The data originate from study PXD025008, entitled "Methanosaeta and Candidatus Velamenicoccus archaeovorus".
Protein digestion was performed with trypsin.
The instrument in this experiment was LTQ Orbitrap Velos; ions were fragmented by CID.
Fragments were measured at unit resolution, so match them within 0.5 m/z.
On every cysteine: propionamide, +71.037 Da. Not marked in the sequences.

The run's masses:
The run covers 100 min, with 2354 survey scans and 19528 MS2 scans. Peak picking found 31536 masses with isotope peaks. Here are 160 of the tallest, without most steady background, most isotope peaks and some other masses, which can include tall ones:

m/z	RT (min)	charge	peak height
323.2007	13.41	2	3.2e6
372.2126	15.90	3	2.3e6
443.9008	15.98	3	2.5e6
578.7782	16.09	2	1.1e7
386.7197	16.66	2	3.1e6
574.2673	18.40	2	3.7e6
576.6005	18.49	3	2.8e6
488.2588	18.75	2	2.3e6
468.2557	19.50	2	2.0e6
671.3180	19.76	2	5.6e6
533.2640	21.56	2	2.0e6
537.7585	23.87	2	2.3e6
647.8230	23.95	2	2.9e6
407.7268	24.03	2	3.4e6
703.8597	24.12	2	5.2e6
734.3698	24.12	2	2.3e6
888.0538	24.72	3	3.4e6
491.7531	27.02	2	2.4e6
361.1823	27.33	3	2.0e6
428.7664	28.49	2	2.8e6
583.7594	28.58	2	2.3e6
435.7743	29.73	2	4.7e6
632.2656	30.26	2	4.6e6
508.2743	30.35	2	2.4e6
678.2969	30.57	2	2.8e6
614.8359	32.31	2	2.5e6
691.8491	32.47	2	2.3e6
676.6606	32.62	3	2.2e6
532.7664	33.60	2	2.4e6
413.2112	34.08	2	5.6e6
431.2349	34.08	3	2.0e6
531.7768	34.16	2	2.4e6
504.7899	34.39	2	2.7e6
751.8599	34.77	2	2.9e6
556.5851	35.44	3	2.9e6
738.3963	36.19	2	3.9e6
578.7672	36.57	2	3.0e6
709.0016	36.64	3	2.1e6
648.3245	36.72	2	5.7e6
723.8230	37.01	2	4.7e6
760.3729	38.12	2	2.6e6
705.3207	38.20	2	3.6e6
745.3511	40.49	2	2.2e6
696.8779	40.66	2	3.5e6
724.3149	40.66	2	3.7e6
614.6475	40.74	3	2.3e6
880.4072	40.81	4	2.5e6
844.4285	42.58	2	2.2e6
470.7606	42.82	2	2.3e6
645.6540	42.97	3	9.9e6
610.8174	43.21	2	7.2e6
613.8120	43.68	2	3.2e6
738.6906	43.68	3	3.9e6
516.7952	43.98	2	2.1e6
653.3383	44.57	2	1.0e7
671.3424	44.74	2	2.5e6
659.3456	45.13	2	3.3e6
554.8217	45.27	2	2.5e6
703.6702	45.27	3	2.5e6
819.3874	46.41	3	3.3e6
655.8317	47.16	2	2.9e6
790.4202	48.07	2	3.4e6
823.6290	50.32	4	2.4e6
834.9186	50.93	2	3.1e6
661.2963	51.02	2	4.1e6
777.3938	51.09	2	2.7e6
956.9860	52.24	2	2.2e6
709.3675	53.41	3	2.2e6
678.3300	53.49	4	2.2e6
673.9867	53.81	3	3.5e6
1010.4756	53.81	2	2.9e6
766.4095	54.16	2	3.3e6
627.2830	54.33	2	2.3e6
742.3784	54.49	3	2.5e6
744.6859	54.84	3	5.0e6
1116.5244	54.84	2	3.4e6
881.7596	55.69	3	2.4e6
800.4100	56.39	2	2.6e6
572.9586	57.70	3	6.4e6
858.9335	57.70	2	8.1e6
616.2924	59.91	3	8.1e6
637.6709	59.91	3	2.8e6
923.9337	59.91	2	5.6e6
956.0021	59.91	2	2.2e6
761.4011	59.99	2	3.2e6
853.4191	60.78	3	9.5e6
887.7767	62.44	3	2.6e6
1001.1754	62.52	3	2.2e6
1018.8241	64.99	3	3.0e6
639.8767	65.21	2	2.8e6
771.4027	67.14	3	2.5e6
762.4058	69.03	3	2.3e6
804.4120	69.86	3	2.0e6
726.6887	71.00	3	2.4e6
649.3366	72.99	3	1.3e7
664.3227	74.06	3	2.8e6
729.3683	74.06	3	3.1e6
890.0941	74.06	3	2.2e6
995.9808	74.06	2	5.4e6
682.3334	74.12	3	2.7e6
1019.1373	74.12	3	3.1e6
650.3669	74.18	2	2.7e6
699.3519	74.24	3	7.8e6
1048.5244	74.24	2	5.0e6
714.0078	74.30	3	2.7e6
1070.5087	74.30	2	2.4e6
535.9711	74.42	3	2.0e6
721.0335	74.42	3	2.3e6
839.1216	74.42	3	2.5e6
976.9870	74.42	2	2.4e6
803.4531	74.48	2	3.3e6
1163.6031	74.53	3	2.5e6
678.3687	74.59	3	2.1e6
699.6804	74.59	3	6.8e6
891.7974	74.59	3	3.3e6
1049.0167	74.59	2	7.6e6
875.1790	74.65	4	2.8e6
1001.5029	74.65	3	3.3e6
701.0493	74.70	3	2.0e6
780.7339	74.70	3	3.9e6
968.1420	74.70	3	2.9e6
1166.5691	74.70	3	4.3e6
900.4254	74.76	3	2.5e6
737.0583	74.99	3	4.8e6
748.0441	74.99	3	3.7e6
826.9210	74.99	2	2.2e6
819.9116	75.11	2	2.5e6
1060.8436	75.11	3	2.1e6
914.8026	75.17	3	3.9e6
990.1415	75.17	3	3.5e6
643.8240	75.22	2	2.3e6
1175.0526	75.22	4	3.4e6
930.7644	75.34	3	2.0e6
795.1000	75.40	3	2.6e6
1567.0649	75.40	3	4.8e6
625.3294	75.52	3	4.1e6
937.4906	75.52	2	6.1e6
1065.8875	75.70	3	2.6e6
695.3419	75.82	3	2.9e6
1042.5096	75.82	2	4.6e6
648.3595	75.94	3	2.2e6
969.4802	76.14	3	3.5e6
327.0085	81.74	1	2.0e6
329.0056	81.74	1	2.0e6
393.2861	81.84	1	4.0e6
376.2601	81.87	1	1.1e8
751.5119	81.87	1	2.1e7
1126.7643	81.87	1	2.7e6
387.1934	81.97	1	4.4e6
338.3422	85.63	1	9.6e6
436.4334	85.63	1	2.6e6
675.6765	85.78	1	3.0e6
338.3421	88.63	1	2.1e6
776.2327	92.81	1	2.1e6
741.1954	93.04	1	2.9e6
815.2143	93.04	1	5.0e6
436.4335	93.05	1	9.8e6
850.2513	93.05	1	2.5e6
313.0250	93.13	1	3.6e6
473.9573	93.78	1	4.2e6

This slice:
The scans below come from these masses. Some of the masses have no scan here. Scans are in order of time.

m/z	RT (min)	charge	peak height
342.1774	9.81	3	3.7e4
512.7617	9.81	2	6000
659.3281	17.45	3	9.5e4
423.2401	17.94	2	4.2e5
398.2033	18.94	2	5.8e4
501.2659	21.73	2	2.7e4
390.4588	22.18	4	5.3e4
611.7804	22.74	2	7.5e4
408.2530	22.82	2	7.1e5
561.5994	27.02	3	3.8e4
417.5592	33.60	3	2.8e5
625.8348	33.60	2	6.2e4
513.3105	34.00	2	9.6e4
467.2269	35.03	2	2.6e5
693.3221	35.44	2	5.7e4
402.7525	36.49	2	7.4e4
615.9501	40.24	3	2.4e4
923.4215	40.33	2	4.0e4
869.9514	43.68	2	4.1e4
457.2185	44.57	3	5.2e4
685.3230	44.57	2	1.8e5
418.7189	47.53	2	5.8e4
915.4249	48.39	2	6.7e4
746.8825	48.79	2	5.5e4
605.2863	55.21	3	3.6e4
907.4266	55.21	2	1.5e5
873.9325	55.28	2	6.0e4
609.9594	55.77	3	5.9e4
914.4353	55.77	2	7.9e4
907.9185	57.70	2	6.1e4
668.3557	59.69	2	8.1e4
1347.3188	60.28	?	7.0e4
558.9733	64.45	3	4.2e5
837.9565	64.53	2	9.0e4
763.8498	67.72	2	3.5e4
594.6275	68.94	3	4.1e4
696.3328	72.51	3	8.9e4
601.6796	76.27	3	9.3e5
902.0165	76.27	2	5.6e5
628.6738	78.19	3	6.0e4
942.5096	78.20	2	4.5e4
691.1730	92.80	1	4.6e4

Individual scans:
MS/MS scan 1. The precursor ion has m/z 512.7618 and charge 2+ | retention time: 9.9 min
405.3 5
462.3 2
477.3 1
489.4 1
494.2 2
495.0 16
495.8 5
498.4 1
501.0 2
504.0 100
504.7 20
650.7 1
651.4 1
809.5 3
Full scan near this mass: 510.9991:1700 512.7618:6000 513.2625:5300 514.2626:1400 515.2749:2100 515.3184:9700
Ranked matches:
1) QSPHITGER (prob. 0.90)
Matched peaks:
m/z 405.3: y7^2+
m/z 462.3: y4
m/z 504.0: precursor-18^2+
m/z 504.7: precursor-17^2+
m/z 809.5: y7

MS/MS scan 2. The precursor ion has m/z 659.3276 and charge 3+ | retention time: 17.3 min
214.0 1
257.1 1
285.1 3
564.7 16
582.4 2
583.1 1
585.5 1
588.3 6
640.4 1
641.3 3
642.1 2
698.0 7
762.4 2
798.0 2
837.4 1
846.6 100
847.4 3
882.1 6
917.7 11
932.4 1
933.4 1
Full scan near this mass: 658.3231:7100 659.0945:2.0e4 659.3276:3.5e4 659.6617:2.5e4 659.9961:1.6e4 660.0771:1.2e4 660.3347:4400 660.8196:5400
Ranked matches:
1) AAAAPAEPQPQPQEDAKEK (prob. 0.90)
Matched peaks:
m/z 285.1: b4
m/z 564.7: y15^3+
m/z 588.3: y16^3+
m/z 698.0: y12^2+
m/z 798.0: y14^2+
m/z 846.6: y15^2+
m/z 882.1: y16^2+
m/z 917.7: y17^2+

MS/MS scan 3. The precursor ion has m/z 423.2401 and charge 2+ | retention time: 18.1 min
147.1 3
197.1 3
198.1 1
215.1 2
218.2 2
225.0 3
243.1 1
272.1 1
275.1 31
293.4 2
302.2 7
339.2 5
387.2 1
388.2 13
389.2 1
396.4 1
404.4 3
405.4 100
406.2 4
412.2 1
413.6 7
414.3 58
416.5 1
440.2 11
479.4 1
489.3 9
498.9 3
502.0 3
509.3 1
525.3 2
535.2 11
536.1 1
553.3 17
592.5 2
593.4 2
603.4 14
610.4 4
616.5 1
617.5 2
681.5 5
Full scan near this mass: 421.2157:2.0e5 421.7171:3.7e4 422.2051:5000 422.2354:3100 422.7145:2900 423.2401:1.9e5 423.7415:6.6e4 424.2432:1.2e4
Ranked matches:
1) EINTLGAK (prob. 0.99)
Matched peaks:
m/z 147.1: y1
m/z 215.1: a2
m/z 218.2: y2
m/z 225.0: b2-18
m/z 275.1: y3
m/z 302.2: y6^2+
m/z 339.2: b3-18
m/z 388.2: y4
m/z 389.2: y4 isotope
m/z 414.3: precursor-18^2+
m/z 440.2: b4-18
m/z 489.3: y5
m/z 553.3: b5-18
m/z 603.4: y6
m/z 610.4: b6-18
m/z 681.5: b7-18

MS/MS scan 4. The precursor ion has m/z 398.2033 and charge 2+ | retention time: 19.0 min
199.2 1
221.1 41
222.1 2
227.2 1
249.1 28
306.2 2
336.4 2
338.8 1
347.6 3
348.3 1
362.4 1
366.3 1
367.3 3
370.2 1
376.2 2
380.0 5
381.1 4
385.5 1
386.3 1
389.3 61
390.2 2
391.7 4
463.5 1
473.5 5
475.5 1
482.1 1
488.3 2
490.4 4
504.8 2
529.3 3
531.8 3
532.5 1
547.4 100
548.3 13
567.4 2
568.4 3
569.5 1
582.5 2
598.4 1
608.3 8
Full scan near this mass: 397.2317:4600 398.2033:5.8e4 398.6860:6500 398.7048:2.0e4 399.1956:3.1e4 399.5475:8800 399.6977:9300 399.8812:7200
Ranked matches:
1) TFGTVDR (prob. 0.98)
Matched peaks:
m/z 221.1: a2
m/z 249.1: b2
m/z 306.2: b3
m/z 490.4: y4
m/z 529.3: y5-18
m/z 547.4: y5
m/z 548.3: y5 isotope

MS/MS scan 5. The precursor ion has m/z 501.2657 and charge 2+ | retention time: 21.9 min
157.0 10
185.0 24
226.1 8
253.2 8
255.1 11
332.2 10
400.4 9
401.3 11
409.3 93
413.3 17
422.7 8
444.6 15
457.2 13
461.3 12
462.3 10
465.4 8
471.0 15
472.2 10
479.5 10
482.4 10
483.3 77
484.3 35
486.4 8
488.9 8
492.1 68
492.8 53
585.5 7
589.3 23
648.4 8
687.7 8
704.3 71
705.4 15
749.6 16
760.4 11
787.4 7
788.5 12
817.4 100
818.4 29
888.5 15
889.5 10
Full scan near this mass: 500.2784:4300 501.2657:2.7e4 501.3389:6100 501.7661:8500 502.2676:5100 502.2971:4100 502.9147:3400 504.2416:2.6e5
Ranked matches:
1) LAIDQEGAGK (prob. 0.99)
Matched peaks:
m/z 332.2: y4
m/z 409.3: y8^2+
m/z 413.3: b4
m/z 461.3: y5
m/z 492.1: precursor-18^2+
m/z 589.3: y6
m/z 704.3: y7
m/z 705.4: y7 isotope
m/z 817.4: y8
m/z 818.4: y8 isotope
m/z 888.5: y9
m/z 889.5: y9 isotope

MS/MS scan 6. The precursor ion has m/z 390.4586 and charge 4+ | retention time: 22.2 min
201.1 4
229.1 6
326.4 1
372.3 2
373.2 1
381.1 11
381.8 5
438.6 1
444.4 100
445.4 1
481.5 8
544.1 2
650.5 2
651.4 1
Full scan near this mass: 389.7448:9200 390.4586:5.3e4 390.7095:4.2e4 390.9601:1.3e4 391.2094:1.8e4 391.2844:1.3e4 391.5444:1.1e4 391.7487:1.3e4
Ranked matches:
1) VEPFAAHHQGPQIK (prob. 0.70)
Matched peaks:
m/z 201.1: a2
m/z 229.1: b2
m/z 444.4: y12^3+
m/z 481.5: y13-18^3+

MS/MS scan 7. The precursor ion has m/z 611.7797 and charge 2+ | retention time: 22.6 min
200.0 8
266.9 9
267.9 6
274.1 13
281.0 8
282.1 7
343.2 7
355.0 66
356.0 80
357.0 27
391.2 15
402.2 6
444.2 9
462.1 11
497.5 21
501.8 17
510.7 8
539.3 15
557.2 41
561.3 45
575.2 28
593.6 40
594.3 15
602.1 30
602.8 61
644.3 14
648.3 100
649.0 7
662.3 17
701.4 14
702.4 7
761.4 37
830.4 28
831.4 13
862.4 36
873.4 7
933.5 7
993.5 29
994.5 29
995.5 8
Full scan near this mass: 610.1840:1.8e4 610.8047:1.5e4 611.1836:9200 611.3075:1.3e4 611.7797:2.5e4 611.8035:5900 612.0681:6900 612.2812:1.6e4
Ranked matches:
1) DSSATISGDDVR (prob. 0.99)
Matched peaks:
m/z 274.1: y2
m/z 343.2: b4-18
m/z 444.2: b5-18
m/z 462.1: b5
m/z 501.8: y10-18^2+
m/z 510.7: y10^2+
m/z 557.2: b6-18
m/z 561.3: y5
m/z 575.2: b6
m/z 602.8: precursor-18^2+
m/z 644.3: b7-18
m/z 648.3: y6
m/z 662.3: b7
m/z 701.4: b8-18
m/z 702.4: b8-18 isotope
m/z 761.4: y7
m/z 862.4: y8
m/z 933.5: y9

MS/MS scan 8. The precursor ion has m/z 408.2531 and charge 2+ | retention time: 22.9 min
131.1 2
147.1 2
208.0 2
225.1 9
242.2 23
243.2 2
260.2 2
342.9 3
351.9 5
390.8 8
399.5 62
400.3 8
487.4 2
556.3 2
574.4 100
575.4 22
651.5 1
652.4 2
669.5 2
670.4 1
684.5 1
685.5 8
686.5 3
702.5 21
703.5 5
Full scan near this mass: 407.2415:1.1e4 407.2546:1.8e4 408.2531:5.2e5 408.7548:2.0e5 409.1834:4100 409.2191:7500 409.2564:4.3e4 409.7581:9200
Ranked matches:
1) IQSNLLK (prob. 0.99)
Matched peaks:
m/z 147.1: y1
m/z 225.1: b2-17
m/z 242.2: b2
m/z 260.2: y2
m/z 342.9: y6-18^2+
m/z 351.9: y6^2+
m/z 399.5: precursor-18^2+
m/z 487.4: y4
m/z 556.3: b5
m/z 574.4: y5
m/z 575.4: y5 isotope
m/z 652.4: b6-17
m/z 669.5: b6
m/z 670.4: b6 isotope
m/z 684.5: y6-18
m/z 685.5: y6-17
m/z 686.5: y6-17 isotope
m/z 702.5: y6
m/z 703.5: y6 isotope

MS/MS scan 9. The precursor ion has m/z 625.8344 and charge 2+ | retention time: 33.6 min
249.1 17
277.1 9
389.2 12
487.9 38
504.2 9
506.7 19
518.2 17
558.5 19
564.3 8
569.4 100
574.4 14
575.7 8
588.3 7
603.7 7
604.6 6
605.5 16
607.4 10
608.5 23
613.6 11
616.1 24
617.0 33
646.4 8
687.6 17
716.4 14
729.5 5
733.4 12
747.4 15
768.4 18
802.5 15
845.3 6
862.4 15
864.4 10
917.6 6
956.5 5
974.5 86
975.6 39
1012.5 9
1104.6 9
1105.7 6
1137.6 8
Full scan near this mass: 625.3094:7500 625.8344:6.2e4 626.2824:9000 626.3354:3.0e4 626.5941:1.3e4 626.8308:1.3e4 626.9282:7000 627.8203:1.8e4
Ranked matches:
1) IYGDDLGKIEK (prob. 0.99)
Matched peaks:
m/z 249.1: a2
m/z 277.1: b2
m/z 389.2: y3
m/z 487.9: y9^2+
m/z 564.3: b5
m/z 569.4: y10^2+
m/z 574.4: y5
m/z 617.0: precursor-18^2+
m/z 687.6: y6
m/z 716.4: b7-18
m/z 802.5: y7
m/z 845.3: b8-17
m/z 862.4: b8
m/z 917.6: y8
m/z 956.5: y9-18
m/z 974.5: y9
m/z 1104.6: b10
m/z 1105.7: b10 isotope
m/z 1137.6: y10

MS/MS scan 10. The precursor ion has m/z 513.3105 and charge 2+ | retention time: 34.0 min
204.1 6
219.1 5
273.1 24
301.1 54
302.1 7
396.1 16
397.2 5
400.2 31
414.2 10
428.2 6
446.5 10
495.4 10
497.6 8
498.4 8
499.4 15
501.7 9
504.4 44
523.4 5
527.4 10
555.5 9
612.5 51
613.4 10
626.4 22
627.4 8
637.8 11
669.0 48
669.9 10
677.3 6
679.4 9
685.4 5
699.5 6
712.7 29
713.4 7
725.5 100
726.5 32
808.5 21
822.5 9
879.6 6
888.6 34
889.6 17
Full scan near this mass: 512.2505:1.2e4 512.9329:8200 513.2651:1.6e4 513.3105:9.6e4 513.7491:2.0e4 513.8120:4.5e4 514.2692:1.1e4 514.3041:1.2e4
Ranked matches:
1) HYLIVPVGK (prob. 0.99)
Matched peaks:
m/z 204.1: y2
m/z 273.1: a2
m/z 301.1: b2
m/z 396.1: b3-18
m/z 400.2: y4
m/z 414.2: b3
m/z 499.4: y5
m/z 504.4: precursor-18^2+
m/z 527.4: b4
m/z 612.5: y6
m/z 613.4: y6 isotope
m/z 626.4: b5
m/z 627.4: b5 isotope
m/z 725.5: y7
m/z 726.5: y7 isotope
m/z 822.5: b7
m/z 879.6: b8
m/z 888.6: y8
m/z 889.6: y8 isotope

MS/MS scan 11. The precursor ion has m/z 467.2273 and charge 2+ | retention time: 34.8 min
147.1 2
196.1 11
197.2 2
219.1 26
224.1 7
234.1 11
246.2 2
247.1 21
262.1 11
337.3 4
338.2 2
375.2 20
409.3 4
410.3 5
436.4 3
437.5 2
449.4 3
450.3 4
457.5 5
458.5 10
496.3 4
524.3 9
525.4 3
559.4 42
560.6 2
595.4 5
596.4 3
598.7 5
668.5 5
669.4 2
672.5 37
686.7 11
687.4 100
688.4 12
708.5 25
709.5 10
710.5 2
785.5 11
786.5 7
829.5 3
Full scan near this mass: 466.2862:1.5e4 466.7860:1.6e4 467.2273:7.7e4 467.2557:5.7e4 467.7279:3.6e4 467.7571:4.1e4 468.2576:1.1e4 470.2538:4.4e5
Ranked matches:
1) FVYDAYR (prob. 0.99)
Matched peaks:
m/z 219.1: a2
m/z 247.1: b2
m/z 338.2: y2
m/z 409.3: y3
m/z 410.3: b3
m/z 458.5: precursor-18^2+
m/z 524.3: y4
m/z 687.4: y5
m/z 688.4: y5 isotope

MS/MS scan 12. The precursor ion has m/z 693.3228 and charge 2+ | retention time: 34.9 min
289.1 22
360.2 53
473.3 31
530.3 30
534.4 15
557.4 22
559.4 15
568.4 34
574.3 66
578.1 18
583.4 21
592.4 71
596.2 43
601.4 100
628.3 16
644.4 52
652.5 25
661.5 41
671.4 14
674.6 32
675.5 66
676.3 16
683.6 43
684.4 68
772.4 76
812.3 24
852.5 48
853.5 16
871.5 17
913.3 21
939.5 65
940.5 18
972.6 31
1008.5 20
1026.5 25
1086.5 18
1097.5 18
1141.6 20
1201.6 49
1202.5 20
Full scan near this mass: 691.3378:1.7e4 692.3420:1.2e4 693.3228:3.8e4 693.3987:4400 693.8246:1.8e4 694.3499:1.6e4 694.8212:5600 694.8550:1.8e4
Ranked matches:
1) AIDM[+15.9949]SYDTLANR (prob. 0.99)
Matched peaks:
m/z 289.1: y2
m/z 360.2: y3
m/z 473.3: y4
m/z 557.4: y5-17
m/z 574.3: y5
m/z 601.4: y10^2+
m/z 671.4: y6-18
m/z 684.4: precursor-18^2+
m/z 812.3: b7
m/z 852.5: y7
m/z 853.5: y7 isotope
m/z 913.3: b8
m/z 939.5: y8
m/z 940.5: y8 isotope
m/z 1008.5: b9-18
m/z 1026.5: b9
m/z 1086.5: y9
m/z 1097.5: b10
m/z 1201.6: y10
m/z 1202.5: y10 isotope

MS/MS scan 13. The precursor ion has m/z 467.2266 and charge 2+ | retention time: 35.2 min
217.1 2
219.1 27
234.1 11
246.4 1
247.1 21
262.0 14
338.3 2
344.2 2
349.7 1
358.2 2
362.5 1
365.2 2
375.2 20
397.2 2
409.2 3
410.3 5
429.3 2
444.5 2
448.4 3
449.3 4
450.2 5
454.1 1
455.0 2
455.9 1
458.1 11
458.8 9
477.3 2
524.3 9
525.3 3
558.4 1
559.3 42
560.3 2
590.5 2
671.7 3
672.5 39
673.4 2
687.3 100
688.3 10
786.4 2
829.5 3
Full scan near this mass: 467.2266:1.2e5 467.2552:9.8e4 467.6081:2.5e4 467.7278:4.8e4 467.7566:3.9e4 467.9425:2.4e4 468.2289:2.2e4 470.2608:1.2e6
The same precursor as scan 11 and at about the same time. Recurring here: that scan's b2, b3, y3, y4 and y5.
Ranked matches:
1) FVYDAYR (prob. 0.99)
Matched peaks:
m/z 219.1: a2
m/z 247.1: b2
m/z 409.2: y3
m/z 410.3: b3
m/z 458.1: precursor-18^2+
m/z 524.3: y4
m/z 525.3: b4
m/z 687.3: y5
m/z 688.3: y5 isotope
m/z 786.4: y6

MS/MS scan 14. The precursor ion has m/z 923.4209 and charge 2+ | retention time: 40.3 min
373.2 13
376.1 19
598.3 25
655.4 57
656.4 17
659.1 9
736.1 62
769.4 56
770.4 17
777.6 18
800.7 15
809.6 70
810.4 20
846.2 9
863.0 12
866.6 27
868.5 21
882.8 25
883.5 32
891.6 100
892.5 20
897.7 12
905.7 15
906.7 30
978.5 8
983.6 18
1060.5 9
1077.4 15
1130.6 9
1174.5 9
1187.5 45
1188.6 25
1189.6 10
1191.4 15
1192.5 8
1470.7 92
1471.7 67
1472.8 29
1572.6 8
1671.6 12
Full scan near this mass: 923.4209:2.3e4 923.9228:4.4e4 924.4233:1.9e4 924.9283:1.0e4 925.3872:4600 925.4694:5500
Ranked matches:
1) NNM[+15.9949]PWGM[+15.9949]DVNGPGAVVR (prob. 0.99)
Matched peaks:
m/z 373.2: y3
m/z 376.1: b3
m/z 598.3: y6
m/z 655.4: y7
m/z 656.4: y7 isotope
m/z 659.1: b5
m/z 736.1: y14^2+
m/z 769.4: y8
m/z 770.4: y8 isotope
m/z 809.6: y15^2+
m/z 846.2: b7-17
m/z 866.6: y16^2+
m/z 868.5: y9
m/z 978.5: b8
m/z 983.6: y10
m/z 1077.4: b9
m/z 1130.6: y11
m/z 1187.5: y12
m/z 1188.6: y12 isotope
m/z 1191.4: b10
m/z 1192.5: b10 isotope
m/z 1470.7: y14
m/z 1471.7: y14 isotope
m/z 1572.6: b15
m/z 1671.6: b16

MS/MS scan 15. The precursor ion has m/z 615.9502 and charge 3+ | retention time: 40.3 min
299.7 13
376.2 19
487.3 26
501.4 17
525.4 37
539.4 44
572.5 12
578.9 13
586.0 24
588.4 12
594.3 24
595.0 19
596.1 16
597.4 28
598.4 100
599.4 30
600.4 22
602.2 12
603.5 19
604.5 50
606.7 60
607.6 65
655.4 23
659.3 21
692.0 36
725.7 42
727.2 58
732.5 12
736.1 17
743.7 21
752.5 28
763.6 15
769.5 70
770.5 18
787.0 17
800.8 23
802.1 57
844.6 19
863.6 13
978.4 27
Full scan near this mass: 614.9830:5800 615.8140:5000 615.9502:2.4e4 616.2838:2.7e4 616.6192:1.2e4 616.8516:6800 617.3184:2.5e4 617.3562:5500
Same neutral mass as scan 14, in a different charge state and at about the same time. Shared peaks include scan 14's b3, b5, b8, y6, y7, y8 and y14^2+.
Ranked matches:
1) NNM[+15.9949]PWGM[+15.9949]DVNGPGAVVR (prob. 0.99)
Matched peaks:
m/z 376.2: b3
m/z 501.4: y5
m/z 539.4: b9^2+
m/z 594.3: y12^2+
m/z 598.4: y6
m/z 599.4: y6 isotope
m/z 655.4: y7
m/z 659.3: b5
m/z 736.1: y14^2+
m/z 752.5: y8-17
m/z 769.5: y8
m/z 770.5: y8 isotope
m/z 787.0: b15^2+
m/z 978.4: b8

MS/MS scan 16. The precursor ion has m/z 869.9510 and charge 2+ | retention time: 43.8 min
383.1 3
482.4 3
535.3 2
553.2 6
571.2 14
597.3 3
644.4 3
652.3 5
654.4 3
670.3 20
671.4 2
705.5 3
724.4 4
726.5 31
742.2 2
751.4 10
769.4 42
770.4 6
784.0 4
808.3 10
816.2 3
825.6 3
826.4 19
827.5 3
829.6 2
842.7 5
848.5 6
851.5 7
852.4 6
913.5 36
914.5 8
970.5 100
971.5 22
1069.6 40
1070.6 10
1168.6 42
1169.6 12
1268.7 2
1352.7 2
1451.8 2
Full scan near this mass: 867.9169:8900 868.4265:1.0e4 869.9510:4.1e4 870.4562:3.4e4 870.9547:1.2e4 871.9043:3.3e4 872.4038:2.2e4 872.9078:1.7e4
Ranked matches:
1) TADPSVVVGPGDDAAVIR (prob. 0.99)
Matched peaks:
m/z 553.2: b6-18
m/z 571.2: b6
m/z 644.4: y6
m/z 652.3: b7-18
m/z 670.3: b7
m/z 671.4: b7 isotope
m/z 726.5: y15^2+
m/z 751.4: b8-18
m/z 769.4: b8
m/z 770.4: b8 isotope
m/z 784.0: y16^2+
m/z 808.3: b9-18
m/z 826.4: b9
m/z 827.5: b9 isotope
m/z 913.5: y9
m/z 914.5: y9 isotope
m/z 970.5: y10
m/z 971.5: y10 isotope
m/z 1069.6: y11
m/z 1070.6: y11 isotope
m/z 1168.6: y12
m/z 1169.6: y12 isotope
m/z 1352.7: b15

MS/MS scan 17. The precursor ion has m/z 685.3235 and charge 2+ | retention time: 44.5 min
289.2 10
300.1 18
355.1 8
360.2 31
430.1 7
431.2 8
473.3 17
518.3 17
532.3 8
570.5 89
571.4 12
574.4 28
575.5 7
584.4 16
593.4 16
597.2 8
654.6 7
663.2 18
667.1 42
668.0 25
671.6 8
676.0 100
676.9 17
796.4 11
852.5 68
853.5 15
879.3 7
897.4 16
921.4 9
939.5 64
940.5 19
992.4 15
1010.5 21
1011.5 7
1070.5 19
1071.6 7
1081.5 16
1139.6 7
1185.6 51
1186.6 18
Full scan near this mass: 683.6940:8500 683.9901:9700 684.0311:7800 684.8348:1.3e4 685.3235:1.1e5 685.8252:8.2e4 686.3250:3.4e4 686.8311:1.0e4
Against scan 12, this peptide measures about 16.00 Da lighter. The peaks in common include that scan's y2, y3, y4, y5, y7 and y8. Shifted by that mass: that scan's b7 to 796.4, b8 to 897.4, b9 to 1010.5, b10 to 1081.5, y9 to 1070.5.
Ranked matches:
1) AIDMSYDTLANR (prob. 0.99)
Matched peaks:
m/z 289.2: y2
m/z 300.1: b3
m/z 360.2: y3
m/z 431.2: b4
m/z 473.3: y4
m/z 518.3: b5
m/z 574.4: y5
m/z 575.5: y5 isotope
m/z 584.4: y10-18^2+
m/z 593.4: y10^2+
m/z 663.2: b6-18
m/z 676.0: precursor-18^2+
m/z 796.4: b7
m/z 852.5: y7
m/z 853.5: y7 isotope
m/z 879.3: b8-18
m/z 897.4: b8
m/z 921.4: y8-18
m/z 939.5: y8
m/z 940.5: y8 isotope
m/z 992.4: b9-18
m/z 1010.5: b9
m/z 1011.5: b9 isotope
m/z 1070.5: y9
m/z 1071.6: y9 isotope
m/z 1081.5: b10
m/z 1185.6: y10
m/z 1186.6: y10 isotope

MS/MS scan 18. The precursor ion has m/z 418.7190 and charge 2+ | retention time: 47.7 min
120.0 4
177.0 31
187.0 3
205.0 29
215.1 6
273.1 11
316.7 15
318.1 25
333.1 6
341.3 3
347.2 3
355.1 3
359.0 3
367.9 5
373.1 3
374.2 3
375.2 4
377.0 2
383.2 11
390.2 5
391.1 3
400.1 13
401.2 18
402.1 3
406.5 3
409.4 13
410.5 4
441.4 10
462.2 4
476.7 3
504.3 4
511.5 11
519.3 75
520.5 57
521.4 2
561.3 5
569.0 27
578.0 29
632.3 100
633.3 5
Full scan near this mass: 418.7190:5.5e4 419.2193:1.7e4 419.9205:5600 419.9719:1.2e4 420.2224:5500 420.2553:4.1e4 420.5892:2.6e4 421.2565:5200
Ranked matches:
1) GFLGEWK (prob. 0.99)
Matched peaks:
m/z 120.0: immonium F
m/z 177.0: a2
m/z 187.0: b2-18
m/z 205.0: b2
m/z 316.7: y5^2+
m/z 318.1: b3
m/z 333.1: y2
m/z 347.2: a4
m/z 375.2: b4
m/z 390.2: y6^2+
m/z 462.2: y3
m/z 504.3: b5
m/z 519.3: y4
m/z 632.3: y5
m/z 633.3: y5 isotope

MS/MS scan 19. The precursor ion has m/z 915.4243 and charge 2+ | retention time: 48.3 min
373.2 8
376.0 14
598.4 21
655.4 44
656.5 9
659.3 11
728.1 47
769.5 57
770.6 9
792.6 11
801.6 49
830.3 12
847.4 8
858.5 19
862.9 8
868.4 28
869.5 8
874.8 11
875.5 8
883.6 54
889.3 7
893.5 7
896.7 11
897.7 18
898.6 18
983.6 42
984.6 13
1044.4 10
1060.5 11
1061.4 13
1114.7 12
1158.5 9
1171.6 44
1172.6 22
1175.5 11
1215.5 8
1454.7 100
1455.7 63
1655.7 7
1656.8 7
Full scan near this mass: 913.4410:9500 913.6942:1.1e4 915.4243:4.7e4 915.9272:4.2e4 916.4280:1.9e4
Compared with scan 14, this peptide measures about 15.99 Da lighter. Shared peaks include that scan's b3, b5, y3, y6, y7, y8, y9 and y10. Moved by the same mass: that scan's b9 to 1061.4, b10 to 1175.5, b16 to 1655.7, y11 to 1114.7, y12 to 1171.6.
Ranked matches:
1) NNM[+15.9949]PWGMDVNGPGAVVR (prob. 0.99)
Matched peaks:
m/z 373.2: y3
m/z 376.0: b3
m/z 598.4: y6
m/z 655.4: y7
m/z 656.5: y7 isotope
m/z 659.3: b5
m/z 728.1: y14^2+
m/z 769.5: y8
m/z 770.6: y8 isotope
m/z 792.6: y15-18^2+
m/z 801.6: y15^2+
m/z 830.3: b7-17
m/z 847.4: b7
m/z 858.5: y16^2+
m/z 868.4: y9
m/z 869.5: y9 isotope
m/z 983.6: y10
m/z 984.6: y10 isotope
m/z 1044.4: b9-17
m/z 1061.4: b9
m/z 1114.7: y11
m/z 1158.5: b10-17
m/z 1171.6: y12
m/z 1172.6: y12 isotope
m/z 1175.5: b10
m/z 1215.5: b11-17
m/z 1454.7: y14
m/z 1455.7: y14 isotope
m/z 1655.7: b16
m/z 1656.8: b16 isotope

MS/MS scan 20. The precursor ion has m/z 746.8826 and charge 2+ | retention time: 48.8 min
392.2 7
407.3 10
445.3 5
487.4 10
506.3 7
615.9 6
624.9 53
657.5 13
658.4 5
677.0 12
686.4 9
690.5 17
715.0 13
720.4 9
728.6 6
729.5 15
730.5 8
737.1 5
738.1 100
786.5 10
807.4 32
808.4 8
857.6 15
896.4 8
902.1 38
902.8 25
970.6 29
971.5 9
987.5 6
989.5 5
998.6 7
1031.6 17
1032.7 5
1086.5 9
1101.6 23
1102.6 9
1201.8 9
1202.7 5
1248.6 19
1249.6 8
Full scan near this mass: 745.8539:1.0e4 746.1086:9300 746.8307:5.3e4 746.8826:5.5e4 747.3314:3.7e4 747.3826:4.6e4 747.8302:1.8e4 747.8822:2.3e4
Ranked matches:
1) QYGLCAEGIAAAVR (prob. 0.90)
Matched peaks:
m/z 445.3: b4-17
m/z 487.4: y5
m/z 657.5: y7
m/z 658.4: y7 isotope
m/z 690.5: b6-17
m/z 738.1: precursor-18^2+
m/z 786.5: y8
m/z 857.6: y9
m/z 989.5: b9-17
m/z 1031.6: y10
m/z 1032.7: y10 isotope
m/z 1201.8: y12

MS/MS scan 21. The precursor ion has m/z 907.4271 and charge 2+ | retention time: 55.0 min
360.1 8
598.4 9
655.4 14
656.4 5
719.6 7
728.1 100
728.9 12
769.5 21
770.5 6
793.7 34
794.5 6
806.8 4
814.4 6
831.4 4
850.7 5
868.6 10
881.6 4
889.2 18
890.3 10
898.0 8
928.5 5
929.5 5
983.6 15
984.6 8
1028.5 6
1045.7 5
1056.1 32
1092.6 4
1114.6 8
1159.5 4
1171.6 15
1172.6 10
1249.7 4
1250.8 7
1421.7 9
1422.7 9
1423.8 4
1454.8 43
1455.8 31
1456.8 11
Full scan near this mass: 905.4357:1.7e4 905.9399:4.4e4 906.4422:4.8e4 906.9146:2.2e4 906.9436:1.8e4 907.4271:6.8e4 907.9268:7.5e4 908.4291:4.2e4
Compared with scan 19, this peptide measures about 15.99 Da lighter. The peaks in common include scan 19's y7, y8, y9, y10, y11, y12, y14 and y14^2+. Shifted by that mass, divided by the ion's charge: scan 19's b3 to 360.1, b7 to 831.4, b9 to 1045.7, b10 to 1159.5, y15^2+ to 793.7.
Ranked matches:
1) NNMPWGMDVNGPGAVVR (prob. 0.99)
Matched peaks:
m/z 360.1: b3
m/z 598.4: y6
m/z 655.4: y7
m/z 656.4: y7 isotope
m/z 728.1: y14^2+
m/z 769.5: y8
m/z 770.5: y8 isotope
m/z 793.7: y15^2+
m/z 814.4: b7-17
m/z 831.4: b7
m/z 868.6: y9
m/z 928.5: b8-18
m/z 983.6: y10
m/z 984.6: y10 isotope
m/z 1028.5: b9-17
m/z 1045.7: b9
m/z 1114.6: y11
m/z 1159.5: b10
m/z 1171.6: y12
m/z 1172.6: y12 isotope
m/z 1454.8: y14
m/z 1455.8: y14 isotope

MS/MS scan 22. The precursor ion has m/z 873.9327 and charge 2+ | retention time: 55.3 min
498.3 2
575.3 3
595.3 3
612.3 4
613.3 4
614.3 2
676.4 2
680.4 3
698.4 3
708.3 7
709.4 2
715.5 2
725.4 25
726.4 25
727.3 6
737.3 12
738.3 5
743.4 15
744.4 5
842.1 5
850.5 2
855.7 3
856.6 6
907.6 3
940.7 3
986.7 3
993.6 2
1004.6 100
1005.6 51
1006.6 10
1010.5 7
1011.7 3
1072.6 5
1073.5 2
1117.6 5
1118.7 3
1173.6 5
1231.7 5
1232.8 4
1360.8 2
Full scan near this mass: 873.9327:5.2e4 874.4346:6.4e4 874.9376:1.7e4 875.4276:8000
Ranked matches:
1) EGSLENIPGIGM[+15.9949]DLASK (prob. 0.99)
Matched peaks:
m/z 498.3: b5-18
m/z 612.3: b6-18
m/z 613.3: b6-17
m/z 614.3: b6-17 isotope
m/z 680.4: y6
m/z 715.5: a7
m/z 725.4: b7-18
m/z 726.4: b7-17
m/z 727.3: b7-17 isotope
m/z 737.3: y7
m/z 738.3: y7 isotope
m/z 743.4: b7
m/z 744.4: b7 isotope
m/z 850.5: y8
m/z 907.6: y9
m/z 993.6: b10-17
m/z 1004.6: y10
m/z 1005.6: y10 isotope
m/z 1010.5: b10
m/z 1011.7: b10 isotope
m/z 1117.6: y11
m/z 1118.7: y11 isotope
m/z 1231.7: y12
m/z 1232.8: y12 isotope
m/z 1360.8: y13

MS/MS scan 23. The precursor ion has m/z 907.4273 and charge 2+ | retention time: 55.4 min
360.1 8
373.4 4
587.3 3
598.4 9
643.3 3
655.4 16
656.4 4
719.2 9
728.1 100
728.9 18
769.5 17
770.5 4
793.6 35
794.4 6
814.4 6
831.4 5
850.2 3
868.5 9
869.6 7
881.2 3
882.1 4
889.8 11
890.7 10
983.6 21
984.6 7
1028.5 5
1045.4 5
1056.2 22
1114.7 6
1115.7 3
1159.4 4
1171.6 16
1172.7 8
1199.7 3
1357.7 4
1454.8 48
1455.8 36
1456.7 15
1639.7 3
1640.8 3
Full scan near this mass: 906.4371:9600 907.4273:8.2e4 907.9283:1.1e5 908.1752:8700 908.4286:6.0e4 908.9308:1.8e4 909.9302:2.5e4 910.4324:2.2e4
The same precursor as scan 21 and at about the same time. Shared peaks include scan 21's y8, y9, y10, y11, y12, y14, y14^2+ and y15^2+.
Ranked matches:
1) NNMPWGMDVNGPGAVVR (prob. 0.99)
Matched peaks:
m/z 360.1: b3
m/z 373.4: y3
m/z 598.4: y6
m/z 643.3: b5
m/z 655.4: y7
m/z 656.4: y7 isotope
m/z 728.1: y14^2+
m/z 769.5: y8
m/z 770.5: y8 isotope
m/z 793.6: y15^2+
m/z 814.4: b7-17
m/z 831.4: b7
m/z 868.5: y9
m/z 983.6: y10
m/z 984.6: y10 isotope
m/z 1028.5: b9-17
m/z 1045.4: b9
m/z 1114.7: y11
m/z 1115.7: y11 isotope
m/z 1159.4: b10
m/z 1171.6: y12
m/z 1172.7: y12 isotope
m/z 1357.7: y13
m/z 1454.8: y14
m/z 1455.8: y14 isotope
m/z 1639.7: b16
m/z 1640.8: b16 isotope

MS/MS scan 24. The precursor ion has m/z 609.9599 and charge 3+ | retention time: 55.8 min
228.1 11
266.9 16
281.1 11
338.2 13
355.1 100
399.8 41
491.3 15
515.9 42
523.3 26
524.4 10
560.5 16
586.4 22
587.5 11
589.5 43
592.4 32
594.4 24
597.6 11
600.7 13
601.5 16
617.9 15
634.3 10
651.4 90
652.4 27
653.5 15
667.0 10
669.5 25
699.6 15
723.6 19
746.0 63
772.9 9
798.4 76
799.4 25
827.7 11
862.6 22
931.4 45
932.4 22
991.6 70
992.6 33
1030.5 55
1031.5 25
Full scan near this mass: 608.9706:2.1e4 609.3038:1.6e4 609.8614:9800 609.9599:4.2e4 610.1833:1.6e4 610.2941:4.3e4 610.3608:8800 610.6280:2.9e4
Ranked matches:
1) YAANAPDIDVFGANAYR (prob. 0.90)
Matched peaks:
m/z 338.2: y2
m/z 399.8: b8-18^2+ or y7^2+
m/z 491.3: b5
m/z 515.9: b10^2+
m/z 523.3: y4
m/z 524.4: y4 isotope
m/z 589.5: b11^2+
m/z 594.4: y5
m/z 617.9: b12^2+
m/z 634.3: y6-17
m/z 651.4: y6
m/z 652.4: y6 isotope
m/z 669.5: y12^2+
m/z 746.0: b15^2+
m/z 798.4: y7
m/z 799.4: y7 isotope
m/z 827.7: b16^2+
m/z 931.4: b9
m/z 932.4: b9 isotope
m/z 1030.5: b10
m/z 1031.5: b10 isotope

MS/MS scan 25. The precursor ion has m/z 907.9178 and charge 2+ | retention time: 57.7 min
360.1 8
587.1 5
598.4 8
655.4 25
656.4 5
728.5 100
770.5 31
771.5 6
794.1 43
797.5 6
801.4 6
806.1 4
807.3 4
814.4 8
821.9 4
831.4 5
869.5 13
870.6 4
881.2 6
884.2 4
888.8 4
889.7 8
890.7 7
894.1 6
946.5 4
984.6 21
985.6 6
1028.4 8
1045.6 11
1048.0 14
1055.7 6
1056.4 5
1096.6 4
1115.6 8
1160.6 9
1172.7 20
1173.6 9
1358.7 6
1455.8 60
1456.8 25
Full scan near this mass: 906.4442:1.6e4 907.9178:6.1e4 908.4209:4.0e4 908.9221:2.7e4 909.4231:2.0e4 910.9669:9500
Relative to scan 23, this peptide measures about 0.98 Da heavier. The peaks in common include scan 23's b3, b7, b9, y6, y7, y14^2+ and y15^2+.
Ranked matches:
1) NNMPWGMDVN[+0.9840]GPGAVVR (prob. 0.99)
Matched peaks:
m/z 360.1: b3
m/z 587.1: y12^2+
m/z 598.4: y6
m/z 655.4: y7
m/z 656.4: y7 isotope
m/z 728.5: y14^2+
m/z 770.5: y8
m/z 771.5: y8 isotope
m/z 794.1: y15^2+
m/z 814.4: b7-17
m/z 831.4: b7
m/z 869.5: y9
m/z 870.6: y9 isotope
m/z 946.5: b8
m/z 984.6: y10
m/z 985.6: y10 isotope
m/z 1028.4: b9-17
m/z 1045.6: b9
m/z 1115.6: y11
m/z 1160.6: b10
m/z 1172.7: y12
m/z 1173.6: y12 isotope
m/z 1358.7: y13
m/z 1455.8: y14
m/z 1456.8: y14 isotope

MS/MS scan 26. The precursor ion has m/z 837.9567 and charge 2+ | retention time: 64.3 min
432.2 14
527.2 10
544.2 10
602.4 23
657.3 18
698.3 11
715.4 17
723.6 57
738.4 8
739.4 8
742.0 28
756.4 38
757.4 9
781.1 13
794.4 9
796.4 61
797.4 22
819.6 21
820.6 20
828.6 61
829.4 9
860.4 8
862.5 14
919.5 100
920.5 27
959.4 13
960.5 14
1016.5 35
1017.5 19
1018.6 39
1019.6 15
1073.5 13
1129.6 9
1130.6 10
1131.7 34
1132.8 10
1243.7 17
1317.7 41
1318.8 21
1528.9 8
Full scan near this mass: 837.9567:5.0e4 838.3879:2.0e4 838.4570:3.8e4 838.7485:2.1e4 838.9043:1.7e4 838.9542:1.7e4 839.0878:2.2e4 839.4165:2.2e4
Ranked matches:
1) NDKGELVGFLGIGIDK (prob. 0.99)
Matched peaks:
m/z 432.2: y4
m/z 527.2: b5-17
m/z 544.2: b5
m/z 602.4: y6
m/z 657.3: b6
m/z 698.3: y7-17 or b14-18^2+
m/z 715.4: y7
m/z 723.6: y14^2+
m/z 738.4: b7-18
m/z 756.4: b7
m/z 757.4: b7 isotope
m/z 781.1: y15^2+
m/z 796.4: b8-17
m/z 797.4: b8-17 isotope
m/z 828.6: precursor-18^2+
m/z 862.5: y8
m/z 919.5: y9
m/z 920.5: y9 isotope
m/z 960.5: b9
m/z 1018.6: y10
m/z 1019.6: y10 isotope
m/z 1073.5: b10
m/z 1130.6: b11
m/z 1131.7: y11
m/z 1132.8: y11 isotope
m/z 1243.7: b12
m/z 1317.7: y13
m/z 1318.8: y13 isotope
m/z 1528.9: b15

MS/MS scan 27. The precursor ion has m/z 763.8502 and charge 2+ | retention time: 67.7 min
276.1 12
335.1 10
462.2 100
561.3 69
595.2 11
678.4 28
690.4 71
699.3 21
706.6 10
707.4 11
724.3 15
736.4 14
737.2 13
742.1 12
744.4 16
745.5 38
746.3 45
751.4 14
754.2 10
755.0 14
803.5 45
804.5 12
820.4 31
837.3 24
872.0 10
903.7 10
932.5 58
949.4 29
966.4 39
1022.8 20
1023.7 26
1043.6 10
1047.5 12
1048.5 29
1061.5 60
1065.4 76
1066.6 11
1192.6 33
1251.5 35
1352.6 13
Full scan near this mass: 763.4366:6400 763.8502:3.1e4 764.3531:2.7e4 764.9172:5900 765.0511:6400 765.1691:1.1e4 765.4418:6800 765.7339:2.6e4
Ranked matches:
1) GNYMEELEVWTR (prob. 0.99)
Matched peaks:
m/z 276.1: y2
m/z 335.1: b3
m/z 462.2: y3
m/z 561.3: y4
m/z 595.2: b5
m/z 678.4: y10^2+
m/z 690.4: y5
m/z 724.3: b6
m/z 755.0: precursor-18^2+
m/z 803.5: y6
m/z 804.5: y6 isotope
m/z 820.4: b7-17
m/z 837.3: b7
m/z 932.5: y7
m/z 949.4: b8-17
m/z 966.4: b8
m/z 1047.5: b9-18
m/z 1048.5: b9-17
m/z 1061.5: y8
m/z 1065.4: b9
m/z 1066.6: b9 isotope
m/z 1192.6: y9
m/z 1251.5: b10
m/z 1352.6: b11

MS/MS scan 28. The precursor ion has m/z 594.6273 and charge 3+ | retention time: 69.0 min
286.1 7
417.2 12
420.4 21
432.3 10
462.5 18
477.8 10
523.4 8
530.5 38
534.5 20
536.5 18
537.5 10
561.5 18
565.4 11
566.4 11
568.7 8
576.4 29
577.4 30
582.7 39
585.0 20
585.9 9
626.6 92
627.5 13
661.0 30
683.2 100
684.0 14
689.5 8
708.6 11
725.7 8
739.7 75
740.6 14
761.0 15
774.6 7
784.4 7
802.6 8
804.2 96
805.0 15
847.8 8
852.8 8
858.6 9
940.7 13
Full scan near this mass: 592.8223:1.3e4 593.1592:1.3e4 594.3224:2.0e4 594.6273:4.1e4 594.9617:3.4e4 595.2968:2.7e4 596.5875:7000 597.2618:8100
Ranked matches:
1) SFNLPEGLSEFEVASR (prob. 0.90)
Matched peaks:
m/z 432.3: y4
m/z 462.5: b4
m/z 561.5: y5
m/z 661.0: y12^2+
m/z 708.6: y6
m/z 725.7: b13^2+
m/z 761.0: b14^2+
m/z 774.6: y14^2+
m/z 858.6: b8

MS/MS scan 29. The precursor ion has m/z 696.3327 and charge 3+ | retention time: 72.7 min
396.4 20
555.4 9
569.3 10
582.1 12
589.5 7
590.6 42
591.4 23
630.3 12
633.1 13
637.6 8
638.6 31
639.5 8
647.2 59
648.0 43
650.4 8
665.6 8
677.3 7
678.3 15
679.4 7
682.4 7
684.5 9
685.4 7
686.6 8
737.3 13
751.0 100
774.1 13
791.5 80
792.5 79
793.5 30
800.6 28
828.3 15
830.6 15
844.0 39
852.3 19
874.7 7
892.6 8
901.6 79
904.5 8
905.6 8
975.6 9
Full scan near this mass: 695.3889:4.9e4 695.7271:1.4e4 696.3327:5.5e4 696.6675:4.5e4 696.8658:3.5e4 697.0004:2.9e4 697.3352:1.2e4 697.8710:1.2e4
Ranked matches: none found

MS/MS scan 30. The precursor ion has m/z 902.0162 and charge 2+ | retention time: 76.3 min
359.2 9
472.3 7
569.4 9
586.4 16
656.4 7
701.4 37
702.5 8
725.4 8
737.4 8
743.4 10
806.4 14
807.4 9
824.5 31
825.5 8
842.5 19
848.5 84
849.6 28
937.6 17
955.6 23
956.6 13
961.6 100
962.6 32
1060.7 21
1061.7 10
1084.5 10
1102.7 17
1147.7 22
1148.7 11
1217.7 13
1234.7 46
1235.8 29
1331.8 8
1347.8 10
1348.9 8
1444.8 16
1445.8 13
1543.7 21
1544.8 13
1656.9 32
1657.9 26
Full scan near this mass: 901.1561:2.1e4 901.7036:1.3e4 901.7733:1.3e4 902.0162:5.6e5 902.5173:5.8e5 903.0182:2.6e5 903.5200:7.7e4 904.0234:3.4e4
Ranked matches:
1) GAVDLISSVLFDGGLVIK (prob. 0.99)
Matched peaks:
m/z 359.2: y3
m/z 472.3: y4
m/z 569.4: b6
m/z 586.4: y6
m/z 656.4: b7
m/z 701.4: y7
m/z 702.5: y7 isotope
m/z 725.4: b8-18
m/z 743.4: b8
m/z 824.5: b9-18
m/z 825.5: b9-18 isotope
m/z 842.5: b9
m/z 848.5: y8
m/z 849.6: y8 isotope
m/z 937.6: b10-18
m/z 955.6: b10
m/z 956.6: b10 isotope
m/z 961.6: y9
m/z 962.6: y9 isotope
m/z 1060.7: y10
m/z 1061.7: y10 isotope
m/z 1102.7: b11
m/z 1147.7: y11
m/z 1148.7: y11 isotope
m/z 1217.7: b12
m/z 1234.7: y12
m/z 1235.8: y12 isotope
m/z 1331.8: b14
m/z 1347.8: y13
m/z 1348.9: y13 isotope
m/z 1444.8: b15
m/z 1445.8: b15 isotope
m/z 1543.7: b16
m/z 1544.8: b16 isotope
m/z 1656.9: b17
m/z 1657.9: b17 isotope

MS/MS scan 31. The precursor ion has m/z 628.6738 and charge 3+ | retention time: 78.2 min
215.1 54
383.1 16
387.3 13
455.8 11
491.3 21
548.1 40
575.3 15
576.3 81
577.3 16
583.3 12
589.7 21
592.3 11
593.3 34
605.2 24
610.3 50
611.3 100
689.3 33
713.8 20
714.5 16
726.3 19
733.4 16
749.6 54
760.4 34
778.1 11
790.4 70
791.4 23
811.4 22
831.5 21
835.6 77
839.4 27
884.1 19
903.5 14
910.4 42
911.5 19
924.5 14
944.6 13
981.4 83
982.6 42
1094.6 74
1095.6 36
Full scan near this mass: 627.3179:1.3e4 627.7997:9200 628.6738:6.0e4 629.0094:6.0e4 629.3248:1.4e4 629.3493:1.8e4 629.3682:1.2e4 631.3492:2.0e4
Ranked matches:
1) GILVEDVLAAIGQFAGDPV (prob. 0.99)
Matched peaks:
m/z 215.1: y2
m/z 383.1: b4
m/z 455.8: b9^2+
m/z 491.3: b10^2+
m/z 548.1: b11^2+
m/z 576.3: b12^2+
m/z 605.2: y6
m/z 713.8: b14^2+
m/z 726.3: b7
m/z 733.4: y7
m/z 749.6: b15^2+
m/z 778.1: b16^2+
m/z 790.4: y8
m/z 791.4: y8 isotope
m/z 811.4: a8
m/z 835.6: b17^2+
m/z 839.4: b8
m/z 884.1: b18^2+
m/z 903.5: y9
m/z 910.4: b9
m/z 911.5: b9 isotope
m/z 981.4: b10
m/z 982.6: b10 isotope
m/z 1094.6: b11
m/z 1095.6: b11 isotope

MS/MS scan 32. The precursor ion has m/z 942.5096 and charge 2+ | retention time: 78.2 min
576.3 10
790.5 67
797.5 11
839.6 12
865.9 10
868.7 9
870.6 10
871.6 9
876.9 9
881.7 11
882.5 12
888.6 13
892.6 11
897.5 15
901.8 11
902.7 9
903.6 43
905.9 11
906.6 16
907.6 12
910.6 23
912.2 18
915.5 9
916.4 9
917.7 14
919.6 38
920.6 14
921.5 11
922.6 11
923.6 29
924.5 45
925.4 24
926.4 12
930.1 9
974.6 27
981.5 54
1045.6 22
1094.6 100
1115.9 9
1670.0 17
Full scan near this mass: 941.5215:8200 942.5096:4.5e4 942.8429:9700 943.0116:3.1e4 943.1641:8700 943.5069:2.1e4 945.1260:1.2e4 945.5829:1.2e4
The same neutral mass as scan 31, at another charge and at about the same time. Recurring here: that scan's b8, b9, b10, b11, y8 and y9.
Ranked matches:
1) GILVEDVLAAIGQFAGDPV (prob. 0.90)
Matched peaks:
m/z 790.5: y8
m/z 839.6: b8
m/z 892.6: b9-18
m/z 903.6: y9
m/z 910.6: b9
m/z 974.6: y10
m/z 981.5: b10
m/z 1045.6: y11
m/z 1094.6: b11
m/z 1670.0: b17

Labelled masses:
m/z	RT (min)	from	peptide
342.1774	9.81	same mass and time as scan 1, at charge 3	QSPHITGER
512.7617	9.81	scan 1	QSPHITGER
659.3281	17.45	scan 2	AAAAPAEPQPQPQEDAKEK
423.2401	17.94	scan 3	EINTLGAK
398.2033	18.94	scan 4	TFGTVDR
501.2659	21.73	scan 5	LAIDQEGAGK
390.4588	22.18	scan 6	VEPFAAHHQGPQIK (uncertain)
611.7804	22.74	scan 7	DSSATISGDDVR
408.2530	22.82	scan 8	IQSNLLK
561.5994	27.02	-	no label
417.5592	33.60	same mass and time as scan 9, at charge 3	IYGDDLGKIEK
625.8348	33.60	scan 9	IYGDDLGKIEK
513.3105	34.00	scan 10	HYLIVPVGK
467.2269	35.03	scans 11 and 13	FVYDAYR
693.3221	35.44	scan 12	AIDM[+15.9949]SYDTLANR
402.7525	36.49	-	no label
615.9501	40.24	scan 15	NNM[+15.9949]PWGM[+15.9949]DVNGPGAVVR
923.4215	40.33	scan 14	NNM[+15.9949]PWGM[+15.9949]DVNGPGAVVR
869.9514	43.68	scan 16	TADPSVVVGPGDDAAVIR
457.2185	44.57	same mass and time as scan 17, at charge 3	AIDMSYDTLANR
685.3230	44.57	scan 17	AIDMSYDTLANR
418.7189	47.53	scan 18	GFLGEWK
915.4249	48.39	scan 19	NNM[+15.9949]PWGMDVNGPGAVVR
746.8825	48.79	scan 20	QYGLCAEGIAAAVR
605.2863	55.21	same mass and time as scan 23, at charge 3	NNMPWGMDVNGPGAVVR
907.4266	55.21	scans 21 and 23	NNMPWGMDVNGPGAVVR
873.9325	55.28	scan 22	EGSLENIPGIGM[+15.9949]DLASK
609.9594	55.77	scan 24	YAANAPDIDVFGANAYR
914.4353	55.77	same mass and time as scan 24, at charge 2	YAANAPDIDVFGANAYR
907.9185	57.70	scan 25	NNMPWGMDVN[+0.9840]GPGAVVR
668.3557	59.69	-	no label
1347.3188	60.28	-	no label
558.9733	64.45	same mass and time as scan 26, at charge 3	NDKGELVGFLGIGIDK
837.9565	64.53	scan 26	NDKGELVGFLGIGIDK
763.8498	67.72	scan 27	GNYMEELEVWTR
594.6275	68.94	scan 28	SFNLPEGLSEFEVASR
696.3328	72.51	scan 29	no label
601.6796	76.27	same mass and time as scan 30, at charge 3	GAVDLISSVLFDGGLVIK
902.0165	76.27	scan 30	GAVDLISSVLFDGGLVIK
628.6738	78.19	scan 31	GILVEDVLAAIGQFAGDPV
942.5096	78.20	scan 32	GILVEDVLAAIGQFAGDPV
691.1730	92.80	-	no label